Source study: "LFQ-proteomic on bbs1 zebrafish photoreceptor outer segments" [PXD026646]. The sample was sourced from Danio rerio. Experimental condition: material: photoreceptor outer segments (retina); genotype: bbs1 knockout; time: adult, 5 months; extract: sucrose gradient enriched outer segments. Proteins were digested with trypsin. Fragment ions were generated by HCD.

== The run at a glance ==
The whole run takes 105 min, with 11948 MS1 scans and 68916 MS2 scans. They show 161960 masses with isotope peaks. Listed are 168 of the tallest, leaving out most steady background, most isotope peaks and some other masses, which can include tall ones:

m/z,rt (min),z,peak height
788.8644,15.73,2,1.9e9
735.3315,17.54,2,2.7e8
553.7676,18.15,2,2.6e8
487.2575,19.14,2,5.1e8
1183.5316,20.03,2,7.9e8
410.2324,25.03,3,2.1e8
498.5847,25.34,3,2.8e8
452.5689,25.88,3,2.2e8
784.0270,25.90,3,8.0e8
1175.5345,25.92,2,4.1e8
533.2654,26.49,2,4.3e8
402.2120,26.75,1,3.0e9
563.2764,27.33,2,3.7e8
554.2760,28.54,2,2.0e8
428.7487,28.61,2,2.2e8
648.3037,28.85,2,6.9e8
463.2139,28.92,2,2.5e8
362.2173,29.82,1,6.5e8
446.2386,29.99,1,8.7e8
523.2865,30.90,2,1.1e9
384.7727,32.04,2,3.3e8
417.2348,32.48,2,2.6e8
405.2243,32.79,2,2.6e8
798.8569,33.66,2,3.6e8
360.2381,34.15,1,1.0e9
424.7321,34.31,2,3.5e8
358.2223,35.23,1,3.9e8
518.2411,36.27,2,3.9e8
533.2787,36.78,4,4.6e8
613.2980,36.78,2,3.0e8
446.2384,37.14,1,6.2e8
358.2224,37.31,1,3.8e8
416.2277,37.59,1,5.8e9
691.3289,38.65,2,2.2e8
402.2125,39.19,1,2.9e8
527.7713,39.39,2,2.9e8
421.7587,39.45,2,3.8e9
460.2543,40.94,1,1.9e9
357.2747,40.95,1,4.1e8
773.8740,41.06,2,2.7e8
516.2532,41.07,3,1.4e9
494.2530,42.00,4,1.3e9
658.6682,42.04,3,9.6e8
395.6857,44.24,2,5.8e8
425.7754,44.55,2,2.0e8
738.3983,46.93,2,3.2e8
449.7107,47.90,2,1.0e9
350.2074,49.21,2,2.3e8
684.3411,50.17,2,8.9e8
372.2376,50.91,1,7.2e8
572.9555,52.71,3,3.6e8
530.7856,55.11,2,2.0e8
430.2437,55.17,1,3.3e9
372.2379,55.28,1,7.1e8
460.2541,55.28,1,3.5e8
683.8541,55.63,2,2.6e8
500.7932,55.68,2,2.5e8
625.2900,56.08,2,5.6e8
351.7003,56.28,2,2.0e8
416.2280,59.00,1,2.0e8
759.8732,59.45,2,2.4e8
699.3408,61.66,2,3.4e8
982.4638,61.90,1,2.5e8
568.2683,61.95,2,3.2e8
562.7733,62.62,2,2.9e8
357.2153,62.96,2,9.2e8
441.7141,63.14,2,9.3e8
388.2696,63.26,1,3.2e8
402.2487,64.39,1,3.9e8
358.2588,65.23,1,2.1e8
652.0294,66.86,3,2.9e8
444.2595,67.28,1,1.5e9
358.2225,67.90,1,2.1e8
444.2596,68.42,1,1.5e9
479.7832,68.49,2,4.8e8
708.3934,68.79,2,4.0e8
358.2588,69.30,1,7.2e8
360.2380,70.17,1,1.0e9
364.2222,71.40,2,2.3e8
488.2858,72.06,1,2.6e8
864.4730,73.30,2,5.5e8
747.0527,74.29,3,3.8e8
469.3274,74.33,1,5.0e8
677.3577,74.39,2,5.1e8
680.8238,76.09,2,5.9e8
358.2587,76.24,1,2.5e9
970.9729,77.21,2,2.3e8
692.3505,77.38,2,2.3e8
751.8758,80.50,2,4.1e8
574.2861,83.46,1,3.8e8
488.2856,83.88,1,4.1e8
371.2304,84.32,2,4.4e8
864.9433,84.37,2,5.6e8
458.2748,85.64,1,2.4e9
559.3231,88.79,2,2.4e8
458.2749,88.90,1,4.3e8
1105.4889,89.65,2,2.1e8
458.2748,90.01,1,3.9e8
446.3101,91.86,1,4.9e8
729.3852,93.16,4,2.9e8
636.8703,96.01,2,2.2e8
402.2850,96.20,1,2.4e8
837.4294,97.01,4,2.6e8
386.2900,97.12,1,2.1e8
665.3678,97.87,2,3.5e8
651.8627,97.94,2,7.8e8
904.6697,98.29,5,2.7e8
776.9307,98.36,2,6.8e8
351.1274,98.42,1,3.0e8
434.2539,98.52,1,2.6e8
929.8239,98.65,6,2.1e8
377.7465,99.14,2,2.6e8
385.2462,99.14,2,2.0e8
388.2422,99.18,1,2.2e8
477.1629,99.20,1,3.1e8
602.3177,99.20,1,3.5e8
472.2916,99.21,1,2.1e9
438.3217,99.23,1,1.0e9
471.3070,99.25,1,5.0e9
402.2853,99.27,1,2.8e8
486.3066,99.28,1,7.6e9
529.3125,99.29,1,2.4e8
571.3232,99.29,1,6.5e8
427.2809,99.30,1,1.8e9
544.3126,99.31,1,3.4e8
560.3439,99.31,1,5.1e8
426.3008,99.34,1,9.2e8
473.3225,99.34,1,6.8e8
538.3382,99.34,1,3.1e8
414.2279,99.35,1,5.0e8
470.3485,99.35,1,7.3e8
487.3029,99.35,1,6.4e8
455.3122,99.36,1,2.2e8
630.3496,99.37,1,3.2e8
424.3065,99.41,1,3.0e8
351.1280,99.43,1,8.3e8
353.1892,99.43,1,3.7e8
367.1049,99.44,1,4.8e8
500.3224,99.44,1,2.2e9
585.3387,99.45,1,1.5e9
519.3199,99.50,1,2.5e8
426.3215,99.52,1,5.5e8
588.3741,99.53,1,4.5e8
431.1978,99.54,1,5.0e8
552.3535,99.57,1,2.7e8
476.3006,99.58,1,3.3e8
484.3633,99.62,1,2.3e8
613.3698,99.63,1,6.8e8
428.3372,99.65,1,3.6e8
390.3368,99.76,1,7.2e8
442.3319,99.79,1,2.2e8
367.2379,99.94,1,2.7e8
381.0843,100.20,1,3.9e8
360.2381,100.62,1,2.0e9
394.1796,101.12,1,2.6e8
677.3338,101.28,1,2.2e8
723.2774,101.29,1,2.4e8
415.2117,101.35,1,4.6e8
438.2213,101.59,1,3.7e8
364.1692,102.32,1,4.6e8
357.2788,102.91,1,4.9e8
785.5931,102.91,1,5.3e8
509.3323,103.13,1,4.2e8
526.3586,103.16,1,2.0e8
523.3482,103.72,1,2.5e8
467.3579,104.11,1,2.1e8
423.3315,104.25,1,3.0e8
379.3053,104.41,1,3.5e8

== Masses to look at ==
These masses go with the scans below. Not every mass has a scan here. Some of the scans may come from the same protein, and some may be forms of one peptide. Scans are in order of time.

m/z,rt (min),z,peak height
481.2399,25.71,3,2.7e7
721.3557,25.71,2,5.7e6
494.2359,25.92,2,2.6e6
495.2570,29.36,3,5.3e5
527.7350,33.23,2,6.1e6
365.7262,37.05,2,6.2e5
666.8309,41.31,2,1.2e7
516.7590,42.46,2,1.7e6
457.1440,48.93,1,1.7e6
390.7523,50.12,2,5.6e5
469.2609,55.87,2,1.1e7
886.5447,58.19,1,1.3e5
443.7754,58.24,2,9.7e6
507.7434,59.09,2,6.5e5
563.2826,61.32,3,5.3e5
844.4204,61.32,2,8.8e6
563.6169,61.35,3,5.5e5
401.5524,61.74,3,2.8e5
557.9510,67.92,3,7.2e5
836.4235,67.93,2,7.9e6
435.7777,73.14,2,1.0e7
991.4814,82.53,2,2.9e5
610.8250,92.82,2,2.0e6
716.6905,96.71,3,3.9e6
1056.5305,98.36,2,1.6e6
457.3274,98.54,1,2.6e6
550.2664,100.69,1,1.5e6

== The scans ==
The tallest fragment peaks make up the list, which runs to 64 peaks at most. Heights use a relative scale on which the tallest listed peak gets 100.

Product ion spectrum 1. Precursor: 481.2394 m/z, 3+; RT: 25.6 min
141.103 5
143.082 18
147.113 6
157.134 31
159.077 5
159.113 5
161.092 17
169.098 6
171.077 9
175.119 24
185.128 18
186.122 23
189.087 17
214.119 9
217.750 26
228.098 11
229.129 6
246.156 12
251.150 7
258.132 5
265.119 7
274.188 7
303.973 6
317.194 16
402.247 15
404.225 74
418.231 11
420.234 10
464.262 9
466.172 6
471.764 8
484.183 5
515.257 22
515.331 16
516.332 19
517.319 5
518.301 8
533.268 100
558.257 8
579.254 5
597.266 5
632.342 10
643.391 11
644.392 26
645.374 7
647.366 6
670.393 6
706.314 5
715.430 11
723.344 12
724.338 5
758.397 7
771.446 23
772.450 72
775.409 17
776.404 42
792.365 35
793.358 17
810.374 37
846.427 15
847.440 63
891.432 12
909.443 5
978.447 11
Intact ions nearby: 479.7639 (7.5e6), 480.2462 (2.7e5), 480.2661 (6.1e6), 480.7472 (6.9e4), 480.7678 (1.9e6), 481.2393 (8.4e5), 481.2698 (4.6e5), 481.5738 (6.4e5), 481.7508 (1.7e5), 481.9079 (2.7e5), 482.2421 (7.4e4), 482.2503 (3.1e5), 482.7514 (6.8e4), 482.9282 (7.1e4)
Fragment assignments:
175.119,y1 +R
246.156,y2 +A
317.194,y3 +A
404.225,y4 +S
533.268,y5 +E
632.342,y6 +V
978.447,y10
558.257,y11²⁺ +H
214.119,b2 +NV
464.262,b4 +IH
723.344,b7 +GSD
810.374,b8 +S
909.443,b9 +V
229.129,y2-NH3
515.257,y5-H2O
258.132,y5-H2O²⁺
706.314,b7-NH3
792.365,b8-H2O
891.432,b9-H2O
186.122,a2
143.082,int(AA)
159.077,int(SA)
251.150,int(IH)
Candidate: NVIHGSDSVESAAR
Confidence: 99%

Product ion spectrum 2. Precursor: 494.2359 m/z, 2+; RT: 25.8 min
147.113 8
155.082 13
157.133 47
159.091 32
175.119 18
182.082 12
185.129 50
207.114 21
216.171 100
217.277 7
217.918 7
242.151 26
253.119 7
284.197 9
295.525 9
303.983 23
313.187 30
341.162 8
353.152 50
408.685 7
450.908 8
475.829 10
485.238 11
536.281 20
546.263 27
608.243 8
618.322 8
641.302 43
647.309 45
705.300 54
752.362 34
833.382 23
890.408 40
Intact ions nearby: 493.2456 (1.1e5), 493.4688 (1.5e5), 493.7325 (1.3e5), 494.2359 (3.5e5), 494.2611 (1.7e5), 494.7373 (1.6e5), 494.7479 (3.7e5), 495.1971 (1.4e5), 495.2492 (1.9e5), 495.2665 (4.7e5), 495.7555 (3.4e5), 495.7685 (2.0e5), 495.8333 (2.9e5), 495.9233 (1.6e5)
Fragment assignments:
175.119,y1 +R
546.263,y5
647.309,y6 +T
833.382,y7 +W
890.408,y8 +G
155.082,b2 +PG
341.162,b3 +W
408.685,y7-NH3²⁺
485.238,precursor-H2O²⁺
159.091,imm W
Candidate: PGWTGANER
Confidence: 99%

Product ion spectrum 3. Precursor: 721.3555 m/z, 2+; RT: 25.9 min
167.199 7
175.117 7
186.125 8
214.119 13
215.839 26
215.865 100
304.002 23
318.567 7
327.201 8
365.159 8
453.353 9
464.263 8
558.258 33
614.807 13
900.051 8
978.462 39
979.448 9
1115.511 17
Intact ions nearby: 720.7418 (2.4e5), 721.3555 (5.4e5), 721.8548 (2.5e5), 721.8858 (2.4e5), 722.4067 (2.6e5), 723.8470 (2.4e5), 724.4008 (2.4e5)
The same neutral mass as scan 1, at another charge and at about the same time. The peaks in common include that scan's b2, b4, y1, y10 and y11²⁺.
Fragment assignments:
175.117,y1 +R
978.462,y10
1115.511,y11 +H
558.258,y11²⁺
614.807,y12²⁺ +I
214.119,b2 +NV
327.201,b3 +I
464.263,b4 +H
186.125,a2
Candidate: NVIHGSDSVESAAR
Confidence: 90%

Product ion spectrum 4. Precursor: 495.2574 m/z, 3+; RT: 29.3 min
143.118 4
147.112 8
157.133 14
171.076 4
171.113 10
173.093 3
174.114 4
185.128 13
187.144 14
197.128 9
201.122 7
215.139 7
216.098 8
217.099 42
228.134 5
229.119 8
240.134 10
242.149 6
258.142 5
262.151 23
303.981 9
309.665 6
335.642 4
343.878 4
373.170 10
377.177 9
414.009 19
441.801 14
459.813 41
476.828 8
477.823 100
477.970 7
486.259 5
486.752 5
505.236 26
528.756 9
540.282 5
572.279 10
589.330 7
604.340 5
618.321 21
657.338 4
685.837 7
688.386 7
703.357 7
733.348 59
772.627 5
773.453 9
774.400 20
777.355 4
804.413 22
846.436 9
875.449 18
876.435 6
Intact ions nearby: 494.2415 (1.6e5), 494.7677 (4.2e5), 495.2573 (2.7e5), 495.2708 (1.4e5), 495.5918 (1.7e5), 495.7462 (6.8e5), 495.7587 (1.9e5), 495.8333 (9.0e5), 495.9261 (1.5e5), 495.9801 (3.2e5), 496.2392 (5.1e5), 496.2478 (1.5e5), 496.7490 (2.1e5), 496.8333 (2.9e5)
Fragment assignments:
147.112,y1 +K
528.756,y10²⁺
572.279,y11²⁺ +S
685.837,y14²⁺ +GAV
171.113,b2 +IG
242.149,b3 +A
143.118,a2
Candidate: IGAVSPTGHGEAIM[Oxidation]K
Confidence: 90%
Likely interfering peptide: GSLDIQDSR, 2+, precursor 495.75. Ions: b3 258.142, y2 262.151, b4 373.170, y3 377.177, y4 505.236, y5 618.321, y6 733.348

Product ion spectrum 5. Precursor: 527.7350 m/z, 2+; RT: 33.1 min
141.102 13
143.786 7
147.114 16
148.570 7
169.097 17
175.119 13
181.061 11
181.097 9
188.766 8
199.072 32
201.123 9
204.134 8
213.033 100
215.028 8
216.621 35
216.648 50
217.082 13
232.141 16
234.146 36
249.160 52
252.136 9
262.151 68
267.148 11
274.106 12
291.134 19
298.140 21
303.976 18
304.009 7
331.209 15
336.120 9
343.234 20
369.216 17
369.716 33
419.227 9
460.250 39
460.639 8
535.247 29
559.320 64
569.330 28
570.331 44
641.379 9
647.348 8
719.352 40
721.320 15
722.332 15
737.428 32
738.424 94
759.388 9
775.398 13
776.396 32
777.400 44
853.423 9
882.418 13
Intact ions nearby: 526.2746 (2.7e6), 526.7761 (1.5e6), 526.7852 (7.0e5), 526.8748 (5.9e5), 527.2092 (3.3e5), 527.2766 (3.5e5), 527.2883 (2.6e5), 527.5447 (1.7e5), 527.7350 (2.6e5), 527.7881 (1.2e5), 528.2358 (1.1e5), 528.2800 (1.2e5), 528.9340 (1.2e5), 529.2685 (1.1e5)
Fragment assignments:
175.119,y1 +R
232.141,y2 +G
331.209,y3 +V
460.250,y4 +E
559.320,y5 +V
719.352,y6 +C[Carbamidomethyl]
882.418,y7 +Y
336.120,b3 +GDY
Candidate: GDYC[Carbamidomethyl]VEVGR
Confidence: 99%

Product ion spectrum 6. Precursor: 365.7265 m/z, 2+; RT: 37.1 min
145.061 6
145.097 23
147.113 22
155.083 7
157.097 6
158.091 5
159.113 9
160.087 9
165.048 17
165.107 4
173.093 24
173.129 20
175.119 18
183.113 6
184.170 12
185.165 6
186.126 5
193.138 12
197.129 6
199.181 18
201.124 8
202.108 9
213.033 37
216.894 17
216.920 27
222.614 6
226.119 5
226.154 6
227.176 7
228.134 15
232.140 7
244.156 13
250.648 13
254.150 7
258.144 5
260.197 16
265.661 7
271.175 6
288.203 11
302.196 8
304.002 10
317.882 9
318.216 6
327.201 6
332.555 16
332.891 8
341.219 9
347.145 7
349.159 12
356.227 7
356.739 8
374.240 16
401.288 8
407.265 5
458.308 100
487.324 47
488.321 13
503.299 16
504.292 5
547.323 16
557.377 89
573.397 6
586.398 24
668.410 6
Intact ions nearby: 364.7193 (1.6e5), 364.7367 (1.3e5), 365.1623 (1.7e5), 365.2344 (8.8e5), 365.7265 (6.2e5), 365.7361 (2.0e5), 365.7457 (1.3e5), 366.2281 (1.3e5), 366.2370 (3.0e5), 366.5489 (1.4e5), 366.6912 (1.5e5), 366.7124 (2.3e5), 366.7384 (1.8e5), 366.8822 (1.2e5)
Fragment assignments:
147.113,y1 +K
260.197,y2 +I
374.240,y3 +N
487.324,y4 +L
586.398,y5 +V
145.061,b2 +GS
356.227,y3-H2O
226.119,b3-H2O
Candidate: GSVLNIK
Confidence: 75%

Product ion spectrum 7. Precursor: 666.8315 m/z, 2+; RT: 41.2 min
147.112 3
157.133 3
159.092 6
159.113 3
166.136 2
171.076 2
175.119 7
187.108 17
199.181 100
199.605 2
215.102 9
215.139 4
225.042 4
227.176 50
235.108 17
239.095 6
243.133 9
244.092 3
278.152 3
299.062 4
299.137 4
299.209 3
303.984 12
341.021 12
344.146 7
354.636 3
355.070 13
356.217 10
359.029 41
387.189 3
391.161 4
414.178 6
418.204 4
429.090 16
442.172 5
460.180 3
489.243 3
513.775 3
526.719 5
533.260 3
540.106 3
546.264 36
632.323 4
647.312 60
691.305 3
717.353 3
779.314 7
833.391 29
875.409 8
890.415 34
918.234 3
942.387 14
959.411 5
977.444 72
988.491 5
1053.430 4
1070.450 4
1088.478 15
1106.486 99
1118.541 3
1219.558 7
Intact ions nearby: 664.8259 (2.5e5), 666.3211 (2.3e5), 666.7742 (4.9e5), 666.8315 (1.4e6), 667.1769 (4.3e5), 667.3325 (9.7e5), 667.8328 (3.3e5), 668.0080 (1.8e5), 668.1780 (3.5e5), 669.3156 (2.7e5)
Fragment assignments:
175.119,y1 +R
418.204,y3 +NE
489.243,y4 +A
546.264,y5 +G
647.312,y6 +T
833.391,y7 +W
890.415,y8 +G
977.444,y9 +S
1106.486,y10 +E
227.176,b2 +II
356.217,b3 +E
1088.478,y10-H2O
199.181,a2
215.139,int(IE-CO)
243.133,int(IE)
244.092,int(NE)
387.189,int(IESG)
460.180,int(ESGW)
159.092,imm W
Candidate: IIESGWTGANER
Confidence: 99%

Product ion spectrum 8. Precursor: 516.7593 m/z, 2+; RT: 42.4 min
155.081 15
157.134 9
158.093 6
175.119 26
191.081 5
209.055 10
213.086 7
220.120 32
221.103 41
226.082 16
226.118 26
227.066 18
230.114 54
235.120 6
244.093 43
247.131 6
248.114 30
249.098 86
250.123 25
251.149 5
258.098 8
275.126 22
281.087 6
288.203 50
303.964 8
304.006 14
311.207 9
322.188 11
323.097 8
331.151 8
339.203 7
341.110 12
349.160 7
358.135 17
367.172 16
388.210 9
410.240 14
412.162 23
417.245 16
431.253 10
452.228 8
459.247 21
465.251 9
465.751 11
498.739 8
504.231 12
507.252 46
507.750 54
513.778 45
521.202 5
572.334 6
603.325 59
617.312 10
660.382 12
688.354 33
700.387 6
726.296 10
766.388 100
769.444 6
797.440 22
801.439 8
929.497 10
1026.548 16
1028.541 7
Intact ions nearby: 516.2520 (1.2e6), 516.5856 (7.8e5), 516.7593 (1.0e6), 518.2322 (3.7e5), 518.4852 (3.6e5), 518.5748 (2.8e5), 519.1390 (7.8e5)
Fragment assignments:
175.119,y1 +R
288.203,y2 +L
417.245,y3 +E
603.325,y4 +W
766.388,y5 +Y
452.228,y6²⁺ +H
158.093,y1-NH3
248.114,b2-H2O
249.098,b2-NH3
412.162,b3-NH3
726.296,b5-H2O
507.252,precursor-H2O²⁺
507.750,precursor-H2O²⁺ isotope
Candidate: QHYWELR via the M+1 peak
Confidence: 99%

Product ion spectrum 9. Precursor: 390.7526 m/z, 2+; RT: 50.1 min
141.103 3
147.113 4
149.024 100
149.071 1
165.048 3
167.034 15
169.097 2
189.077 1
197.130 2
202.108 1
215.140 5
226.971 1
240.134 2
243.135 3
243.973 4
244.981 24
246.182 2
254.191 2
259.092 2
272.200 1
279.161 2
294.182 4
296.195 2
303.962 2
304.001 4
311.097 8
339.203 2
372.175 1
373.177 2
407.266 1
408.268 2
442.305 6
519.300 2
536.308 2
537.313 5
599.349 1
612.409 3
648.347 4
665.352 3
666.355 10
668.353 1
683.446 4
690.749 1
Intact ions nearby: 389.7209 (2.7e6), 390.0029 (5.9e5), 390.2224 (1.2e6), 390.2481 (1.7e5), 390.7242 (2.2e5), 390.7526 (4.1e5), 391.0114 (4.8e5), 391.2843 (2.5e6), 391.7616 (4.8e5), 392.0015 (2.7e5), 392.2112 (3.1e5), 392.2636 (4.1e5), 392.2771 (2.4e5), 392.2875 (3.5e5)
Fragment assignments: none
Candidate: none found

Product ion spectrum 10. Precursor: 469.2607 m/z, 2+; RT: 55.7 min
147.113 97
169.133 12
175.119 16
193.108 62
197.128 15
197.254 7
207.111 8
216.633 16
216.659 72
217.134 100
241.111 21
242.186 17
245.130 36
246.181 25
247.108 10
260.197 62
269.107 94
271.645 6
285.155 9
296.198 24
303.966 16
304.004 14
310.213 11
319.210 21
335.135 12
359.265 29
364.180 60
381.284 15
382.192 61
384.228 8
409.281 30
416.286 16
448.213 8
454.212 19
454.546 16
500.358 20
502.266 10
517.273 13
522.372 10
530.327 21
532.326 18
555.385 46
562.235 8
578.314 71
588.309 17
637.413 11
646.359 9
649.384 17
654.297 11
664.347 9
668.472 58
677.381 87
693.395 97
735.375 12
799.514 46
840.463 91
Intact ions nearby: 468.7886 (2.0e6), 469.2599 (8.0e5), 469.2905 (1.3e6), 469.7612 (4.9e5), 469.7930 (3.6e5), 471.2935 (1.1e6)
Fragment assignments:
147.113,y1 +K
246.181,y2 +V
359.265,y3 +L
416.286,y4 +G
530.327,y5 +N
693.395,y6 +Y
840.463,y7 +F
245.130,b2 +PF
562.235,b5-NH3
217.134,a2
285.155,int(NGL)
335.135,int(YNG)
Candidate: PFYNGLVK
Confidence: 99%

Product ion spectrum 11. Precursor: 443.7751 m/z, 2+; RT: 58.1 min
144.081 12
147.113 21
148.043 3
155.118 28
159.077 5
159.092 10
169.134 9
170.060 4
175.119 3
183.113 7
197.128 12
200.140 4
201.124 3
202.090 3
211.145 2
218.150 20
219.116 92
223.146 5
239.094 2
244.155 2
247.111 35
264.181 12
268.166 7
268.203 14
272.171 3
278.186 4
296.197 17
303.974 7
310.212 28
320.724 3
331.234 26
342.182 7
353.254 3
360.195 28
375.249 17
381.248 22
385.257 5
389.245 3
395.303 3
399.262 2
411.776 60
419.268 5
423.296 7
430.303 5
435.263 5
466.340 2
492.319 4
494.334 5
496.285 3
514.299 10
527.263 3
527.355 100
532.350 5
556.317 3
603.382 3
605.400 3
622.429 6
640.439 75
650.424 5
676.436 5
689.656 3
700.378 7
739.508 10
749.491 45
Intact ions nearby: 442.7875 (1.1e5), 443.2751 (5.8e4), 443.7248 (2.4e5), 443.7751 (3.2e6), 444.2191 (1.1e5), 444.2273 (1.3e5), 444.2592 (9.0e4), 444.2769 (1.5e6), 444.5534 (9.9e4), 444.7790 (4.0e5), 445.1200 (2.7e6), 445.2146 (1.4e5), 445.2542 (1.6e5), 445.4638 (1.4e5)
Fragment assignments:
147.113,y1 +K
218.150,y2 +A
331.234,y3 +L
430.303,y4 +V
527.355,y5 +P
264.181,y5²⁺
640.439,y6 +L
320.724,y6²⁺
739.508,y7 +V
247.111,b2 +M[Oxidation]V
360.195,b3 +L
556.317,b5 +PV
200.140,y2-H2O
201.124,y2-NH3
183.113,b2-CH4SO
296.197,b3-CH4SO
342.182,b3-H2O
492.319,b5-CH4SO
605.400,b6-CH4SO
676.436,b7-CH4SO
219.116,a2
411.776,precursor-CH4SO²⁺
435.263,precursor-NH3²⁺
169.134,int(PV-CO)
197.128,int(PV)
211.145,int(LP)
310.212,int(VLP)
381.248,int(PVLA)
423.296,int(LPVL)
Candidate: M[Oxidation]VLPVLAK
Confidence: 99%

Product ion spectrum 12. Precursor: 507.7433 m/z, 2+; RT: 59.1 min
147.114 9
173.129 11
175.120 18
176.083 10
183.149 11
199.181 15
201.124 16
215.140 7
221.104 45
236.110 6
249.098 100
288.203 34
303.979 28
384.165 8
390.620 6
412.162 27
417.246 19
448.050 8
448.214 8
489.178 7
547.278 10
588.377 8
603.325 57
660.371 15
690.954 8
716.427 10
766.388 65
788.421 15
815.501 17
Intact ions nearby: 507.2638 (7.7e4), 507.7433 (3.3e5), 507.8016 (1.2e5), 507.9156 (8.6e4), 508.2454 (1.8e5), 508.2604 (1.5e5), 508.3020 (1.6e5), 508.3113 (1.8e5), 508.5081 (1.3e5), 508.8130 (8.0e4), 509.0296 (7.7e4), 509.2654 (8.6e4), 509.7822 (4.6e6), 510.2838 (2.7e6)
Fragment assignments:
175.120,y1 +R
288.203,y2 +L
417.246,y3 +E
603.325,y4 +W
766.388,y5 +Y
249.098,b2 +[Gln->pyro-Glu]-QH
412.162,b3 +Y
221.104,a2
384.165,a3
Candidate: [Gln->pyro-Glu]-QHYWELR
Confidence: 99%

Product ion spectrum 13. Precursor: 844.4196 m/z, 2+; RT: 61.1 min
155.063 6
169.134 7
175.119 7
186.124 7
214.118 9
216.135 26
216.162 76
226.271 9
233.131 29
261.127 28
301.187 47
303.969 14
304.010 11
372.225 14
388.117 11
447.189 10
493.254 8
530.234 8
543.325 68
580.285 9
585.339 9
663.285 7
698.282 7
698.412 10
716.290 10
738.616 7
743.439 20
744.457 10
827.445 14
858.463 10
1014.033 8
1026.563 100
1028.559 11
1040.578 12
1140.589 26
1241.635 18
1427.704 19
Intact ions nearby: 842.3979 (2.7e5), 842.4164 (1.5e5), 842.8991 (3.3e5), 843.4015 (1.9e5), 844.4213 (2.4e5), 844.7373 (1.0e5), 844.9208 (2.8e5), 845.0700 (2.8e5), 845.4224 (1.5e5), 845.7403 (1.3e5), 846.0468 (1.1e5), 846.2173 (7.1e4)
Fragment assignments:
175.119,y1 +R
543.325,y5
743.439,y7 +SL
858.463,y8 +D
1026.563,y10 +PA
1140.589,y11 +N
1241.635,y12 +T
1427.704,y14 +GE
261.127,b2 +M[Oxidation]L
447.189,b4 +GE
372.225,y3-NH3
530.234,b5-H2O
233.131,a2
Candidate: M[Oxidation]LGETNPADSLPGTIR
Confidence: 99%

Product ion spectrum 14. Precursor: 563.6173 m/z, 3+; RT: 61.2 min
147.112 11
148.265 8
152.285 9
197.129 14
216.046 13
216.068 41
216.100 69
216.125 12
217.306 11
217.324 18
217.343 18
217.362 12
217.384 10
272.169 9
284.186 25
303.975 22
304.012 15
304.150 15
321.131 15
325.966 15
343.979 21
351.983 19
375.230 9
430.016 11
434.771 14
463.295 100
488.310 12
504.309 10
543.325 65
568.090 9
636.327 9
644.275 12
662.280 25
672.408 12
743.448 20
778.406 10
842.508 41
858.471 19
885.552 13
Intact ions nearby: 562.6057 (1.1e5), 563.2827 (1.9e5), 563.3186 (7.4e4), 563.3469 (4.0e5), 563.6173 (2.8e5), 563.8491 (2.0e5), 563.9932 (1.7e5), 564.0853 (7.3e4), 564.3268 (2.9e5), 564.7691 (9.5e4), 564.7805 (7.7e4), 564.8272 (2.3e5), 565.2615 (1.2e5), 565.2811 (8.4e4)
Fragment assignments:
543.325,y5
272.169,y5²⁺
743.448,y7 +SL
858.471,y8 +D
662.280,b6
197.129,b2-CH4SO
644.275,b6-H2O
Candidate: M[Oxidation]LGETNPADSLPGTIR via the M+1 peak
Confidence: 85%

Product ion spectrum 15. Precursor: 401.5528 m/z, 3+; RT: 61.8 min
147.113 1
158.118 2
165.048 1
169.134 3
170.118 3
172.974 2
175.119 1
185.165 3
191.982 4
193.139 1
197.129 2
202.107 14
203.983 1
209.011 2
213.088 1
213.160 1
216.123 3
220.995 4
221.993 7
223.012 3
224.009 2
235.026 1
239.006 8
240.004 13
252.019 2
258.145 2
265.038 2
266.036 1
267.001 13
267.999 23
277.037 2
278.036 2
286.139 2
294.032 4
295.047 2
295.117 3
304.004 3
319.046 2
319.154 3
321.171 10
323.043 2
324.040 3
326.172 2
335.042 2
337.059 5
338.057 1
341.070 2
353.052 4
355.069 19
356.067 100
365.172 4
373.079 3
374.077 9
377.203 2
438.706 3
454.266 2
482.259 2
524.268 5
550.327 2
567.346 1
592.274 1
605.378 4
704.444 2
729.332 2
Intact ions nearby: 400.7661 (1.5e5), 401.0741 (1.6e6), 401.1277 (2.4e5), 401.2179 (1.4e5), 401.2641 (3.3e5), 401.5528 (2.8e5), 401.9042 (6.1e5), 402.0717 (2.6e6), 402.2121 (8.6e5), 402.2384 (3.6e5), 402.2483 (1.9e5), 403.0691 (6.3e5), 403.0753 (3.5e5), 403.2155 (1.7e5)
Fragment assignments:
147.113,y1 +K
592.274,y5
729.332,y6 +H
365.172,y6²⁺
438.706,y7²⁺ +F
213.160,b2 +LV
185.165,a2
Candidate: LVLFHMEQGK via the M+1 peak
Confidence: 65%

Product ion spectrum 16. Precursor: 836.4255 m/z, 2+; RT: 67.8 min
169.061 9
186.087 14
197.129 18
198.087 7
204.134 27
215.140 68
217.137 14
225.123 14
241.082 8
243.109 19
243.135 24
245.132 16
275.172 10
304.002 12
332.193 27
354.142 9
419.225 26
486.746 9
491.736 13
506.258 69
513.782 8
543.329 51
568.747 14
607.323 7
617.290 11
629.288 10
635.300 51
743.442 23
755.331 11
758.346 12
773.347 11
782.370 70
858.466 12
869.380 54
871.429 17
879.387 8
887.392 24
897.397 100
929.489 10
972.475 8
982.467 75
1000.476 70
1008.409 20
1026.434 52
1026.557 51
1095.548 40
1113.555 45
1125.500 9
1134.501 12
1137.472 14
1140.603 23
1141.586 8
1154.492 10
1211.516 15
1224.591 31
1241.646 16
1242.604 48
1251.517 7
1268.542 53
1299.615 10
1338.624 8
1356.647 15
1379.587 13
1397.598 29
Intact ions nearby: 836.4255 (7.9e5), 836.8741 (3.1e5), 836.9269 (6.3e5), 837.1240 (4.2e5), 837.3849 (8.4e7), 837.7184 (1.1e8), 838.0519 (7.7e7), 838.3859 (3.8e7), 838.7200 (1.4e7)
Compared with scan 13, the neutral mass is about 15.99 Da lighter. Recurring here: scan 13's y5, y7, y8, y10, y11 and y12. Moved by the same mass: scan 13's b2 to 245.132.
Fragment assignments:
543.329,y5
743.442,y7 +SL
858.466,y8 +D
1026.557,y10 +PA
513.782,y10²⁺
1140.603,y11 +N
1241.646,y12 +T
245.132,b2 +ML
217.137,a2
Candidate: MLGETNPADSLPGTIR
Confidence: 90%

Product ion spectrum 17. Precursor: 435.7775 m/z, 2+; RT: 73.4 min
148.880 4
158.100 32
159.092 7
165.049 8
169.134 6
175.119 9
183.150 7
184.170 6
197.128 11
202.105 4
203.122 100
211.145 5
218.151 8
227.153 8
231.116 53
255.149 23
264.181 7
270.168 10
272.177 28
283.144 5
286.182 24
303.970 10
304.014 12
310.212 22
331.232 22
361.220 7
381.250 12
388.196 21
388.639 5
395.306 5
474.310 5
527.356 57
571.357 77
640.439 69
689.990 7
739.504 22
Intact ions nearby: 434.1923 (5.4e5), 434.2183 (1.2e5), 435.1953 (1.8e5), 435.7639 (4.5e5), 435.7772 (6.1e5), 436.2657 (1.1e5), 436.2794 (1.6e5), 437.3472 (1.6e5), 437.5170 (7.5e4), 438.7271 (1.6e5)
Compared with scan 11, the neutral mass is about 16.00 Da lighter. The peaks in common include that scan's y2, y3, y5, y5²⁺, y6 and y7. Shifted by that mass: that scan's b2 to 231.116.
Fragment assignments:
218.151,y2 +AK
331.232,y3 +L
527.356,y5 +PV
264.181,y5²⁺
640.439,y6 +L
739.504,y7 +V
231.116,b2 +MV
203.122,a2
169.134,int(PV-CO)
183.150,int(LP-CO)
197.128,int(PV)
211.145,int(LP)
310.212,int(VLP)
381.250,int(PVLA)
Candidate: MVLPVLAK
Confidence: 99%

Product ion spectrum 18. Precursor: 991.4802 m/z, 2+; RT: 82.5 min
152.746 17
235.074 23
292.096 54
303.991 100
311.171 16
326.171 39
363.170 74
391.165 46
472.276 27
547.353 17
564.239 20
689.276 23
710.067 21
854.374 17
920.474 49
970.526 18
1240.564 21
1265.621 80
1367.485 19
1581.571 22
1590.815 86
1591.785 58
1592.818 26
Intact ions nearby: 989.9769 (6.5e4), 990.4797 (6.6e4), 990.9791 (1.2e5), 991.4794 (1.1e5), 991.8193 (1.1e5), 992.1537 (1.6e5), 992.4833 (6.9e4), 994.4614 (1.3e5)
Fragment assignments:
1265.621,y11
235.074,b2 +SM[Oxidation]
292.096,b3 +G
391.165,b4 +V
363.170,a4
326.171,int(VPE)
Candidate: SM[Oxidation]GVPEVPEESLITDYAK via the M+1 peak
Confidence: 60%

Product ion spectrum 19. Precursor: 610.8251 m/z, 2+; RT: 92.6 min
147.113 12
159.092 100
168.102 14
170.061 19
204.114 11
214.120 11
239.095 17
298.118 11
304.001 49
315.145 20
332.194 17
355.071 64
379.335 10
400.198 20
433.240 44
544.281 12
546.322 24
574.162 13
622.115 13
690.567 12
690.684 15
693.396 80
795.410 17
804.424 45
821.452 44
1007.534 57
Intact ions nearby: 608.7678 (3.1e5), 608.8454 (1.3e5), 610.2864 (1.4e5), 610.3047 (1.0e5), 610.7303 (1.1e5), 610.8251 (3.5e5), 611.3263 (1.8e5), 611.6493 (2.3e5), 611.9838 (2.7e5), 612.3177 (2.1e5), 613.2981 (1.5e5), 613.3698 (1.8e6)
Fragment assignments:
147.113,y1 +K
332.194,y3 +GQ
433.240,y4 +T
546.322,y5 +L
693.396,y6 +F
821.452,y7 +Q
1007.534,y8 +W
214.120,b3 +GGV
400.198,b4 +W
804.424,y7-NH3
315.145,int(WQ)
159.092,imm W
Candidate: GGVWQFLTGQK
Confidence: 99%

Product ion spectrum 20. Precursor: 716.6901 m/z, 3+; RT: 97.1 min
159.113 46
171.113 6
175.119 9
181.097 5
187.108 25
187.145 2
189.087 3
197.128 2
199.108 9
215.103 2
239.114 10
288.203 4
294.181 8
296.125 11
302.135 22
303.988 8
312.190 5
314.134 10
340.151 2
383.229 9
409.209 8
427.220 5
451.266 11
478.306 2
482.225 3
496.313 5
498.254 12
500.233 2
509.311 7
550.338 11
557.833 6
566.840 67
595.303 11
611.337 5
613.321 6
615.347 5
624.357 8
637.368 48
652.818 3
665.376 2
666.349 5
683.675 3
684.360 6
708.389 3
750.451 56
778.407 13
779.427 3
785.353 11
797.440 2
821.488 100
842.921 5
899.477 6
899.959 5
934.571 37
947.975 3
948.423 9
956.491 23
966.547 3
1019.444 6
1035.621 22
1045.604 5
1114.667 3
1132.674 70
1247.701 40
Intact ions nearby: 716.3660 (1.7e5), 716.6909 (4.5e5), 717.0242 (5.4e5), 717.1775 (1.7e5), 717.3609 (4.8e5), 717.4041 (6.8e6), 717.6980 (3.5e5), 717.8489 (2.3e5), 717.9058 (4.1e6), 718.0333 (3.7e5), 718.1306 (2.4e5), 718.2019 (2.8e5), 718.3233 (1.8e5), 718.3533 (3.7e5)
Fragment assignments:
175.119,y1 +R
785.353,y6
948.423,y7 +Y
1019.444,y8 +A
189.087,b2 +TS
966.547,b9
Candidate: TSPIFHAVLYAYGNEFYR
Confidence: 90%

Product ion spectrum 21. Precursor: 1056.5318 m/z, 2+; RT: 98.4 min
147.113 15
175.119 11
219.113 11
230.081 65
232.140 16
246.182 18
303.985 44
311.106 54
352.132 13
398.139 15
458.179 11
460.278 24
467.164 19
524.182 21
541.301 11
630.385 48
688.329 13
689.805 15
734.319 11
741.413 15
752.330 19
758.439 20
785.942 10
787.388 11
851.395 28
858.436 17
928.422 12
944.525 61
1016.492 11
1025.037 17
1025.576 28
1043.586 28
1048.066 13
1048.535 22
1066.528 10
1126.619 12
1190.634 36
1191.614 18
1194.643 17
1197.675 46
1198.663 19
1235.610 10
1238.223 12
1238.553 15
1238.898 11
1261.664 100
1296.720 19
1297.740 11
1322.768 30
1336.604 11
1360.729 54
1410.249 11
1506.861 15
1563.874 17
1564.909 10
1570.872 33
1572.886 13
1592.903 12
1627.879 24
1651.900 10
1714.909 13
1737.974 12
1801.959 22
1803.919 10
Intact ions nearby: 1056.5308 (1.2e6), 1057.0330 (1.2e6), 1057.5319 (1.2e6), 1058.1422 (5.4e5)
Fragment assignments:
147.113,y1 +K
246.182,y2 +V
460.278,y4 +DV
630.385,y6 +GL
758.439,y7 +Q
944.525,y8 +W
1043.586,y9 +V
1190.634,y10 +M[Oxidation]
1261.664,y11 +A
1360.729,y12 +V
1570.872,y14 +PI
785.942,y14²⁺
1627.879,y15 +G
1714.909,y16 +S
1801.959,y17 +S
311.106,b2 +YM[Oxidation]
398.139,b3 +S
752.330,b7
851.395,b8 +V
741.413,y7-NH3
1025.576,y9-H2O
467.164,b4-H2O
524.182,b5-H2O
688.329,b7-CH4SO
734.319,b7-H2O
858.436,b9-CH4SO
1336.604,b12-H2O
Candidate: YM[Oxidation]SSGPIVAM[Oxidation]VWQGLDVVK
Confidence: 99%

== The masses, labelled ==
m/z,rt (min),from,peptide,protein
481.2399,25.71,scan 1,NVIHGSDSVESAAR,nme3
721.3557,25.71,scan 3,NVIHGSDSVESAAR,nme3
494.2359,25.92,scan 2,PGWTGANER,nme3
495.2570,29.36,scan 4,IGAVSPTGHGEAIM[Oxidation]K,asrgl1
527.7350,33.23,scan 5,GDYC[Carbamidomethyl]VEVGR,nme3
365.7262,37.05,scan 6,GSVLNIK (uncertain),"asrgl1, if the peptide is right"
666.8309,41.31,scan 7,IIESGWTGANER,a variant or close relative of nme3
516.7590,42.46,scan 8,QHYWELR via the M+1 peak,nme3
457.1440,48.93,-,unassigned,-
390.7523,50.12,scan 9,unassigned,-
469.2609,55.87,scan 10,PFYNGLVK,nme3
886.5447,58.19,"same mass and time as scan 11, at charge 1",M[Oxidation]VLPVLAK,rgrb
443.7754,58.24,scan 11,M[Oxidation]VLPVLAK,rgrb
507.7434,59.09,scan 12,[Gln->pyro-Glu]-QHYWELR,nme3
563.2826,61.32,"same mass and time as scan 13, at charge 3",M[Oxidation]LGETNPADSLPGTIR,nme3
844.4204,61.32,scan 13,M[Oxidation]LGETNPADSLPGTIR,nme3
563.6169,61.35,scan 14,M[Oxidation]LGETNPADSLPGTIR via the M+1 peak,nme3
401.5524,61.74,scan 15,LVLFHMEQGK via the M+1 peak (uncertain),"asrgl1, if the peptide is right"
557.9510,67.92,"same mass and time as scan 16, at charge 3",MLGETNPADSLPGTIR,nme3
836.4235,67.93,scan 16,MLGETNPADSLPGTIR,nme3
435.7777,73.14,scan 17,MVLPVLAK,rgrb
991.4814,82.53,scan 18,SM[Oxidation]GVPEVPEESLITDYAK via the M+1 peak (uncertain),"asrgl1, if the peptide is right"
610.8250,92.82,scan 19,GGVWQFLTGQK,rgrb
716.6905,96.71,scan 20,TSPIFHAVLYAYGNEFYR,rgrb
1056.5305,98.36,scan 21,YM[Oxidation]SSGPIVAM[Oxidation]VWQGLDVVK,nme3
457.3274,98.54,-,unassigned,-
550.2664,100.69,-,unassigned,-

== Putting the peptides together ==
- Scans 1, 2, 3, 5, 7, 8, 10, 12, 13, 14, 16 and 21: 8 peptides of Nucleoside diphosphate kinase 3 (nme3, Q9PTF3) or of its close relatives.
- Scans 11, 17, 19 and 20: 3 peptides of RPE-retinal G protein-coupled receptor (rgrb, Q6DH22). These scans cover residues 249-285 of its 291 residues.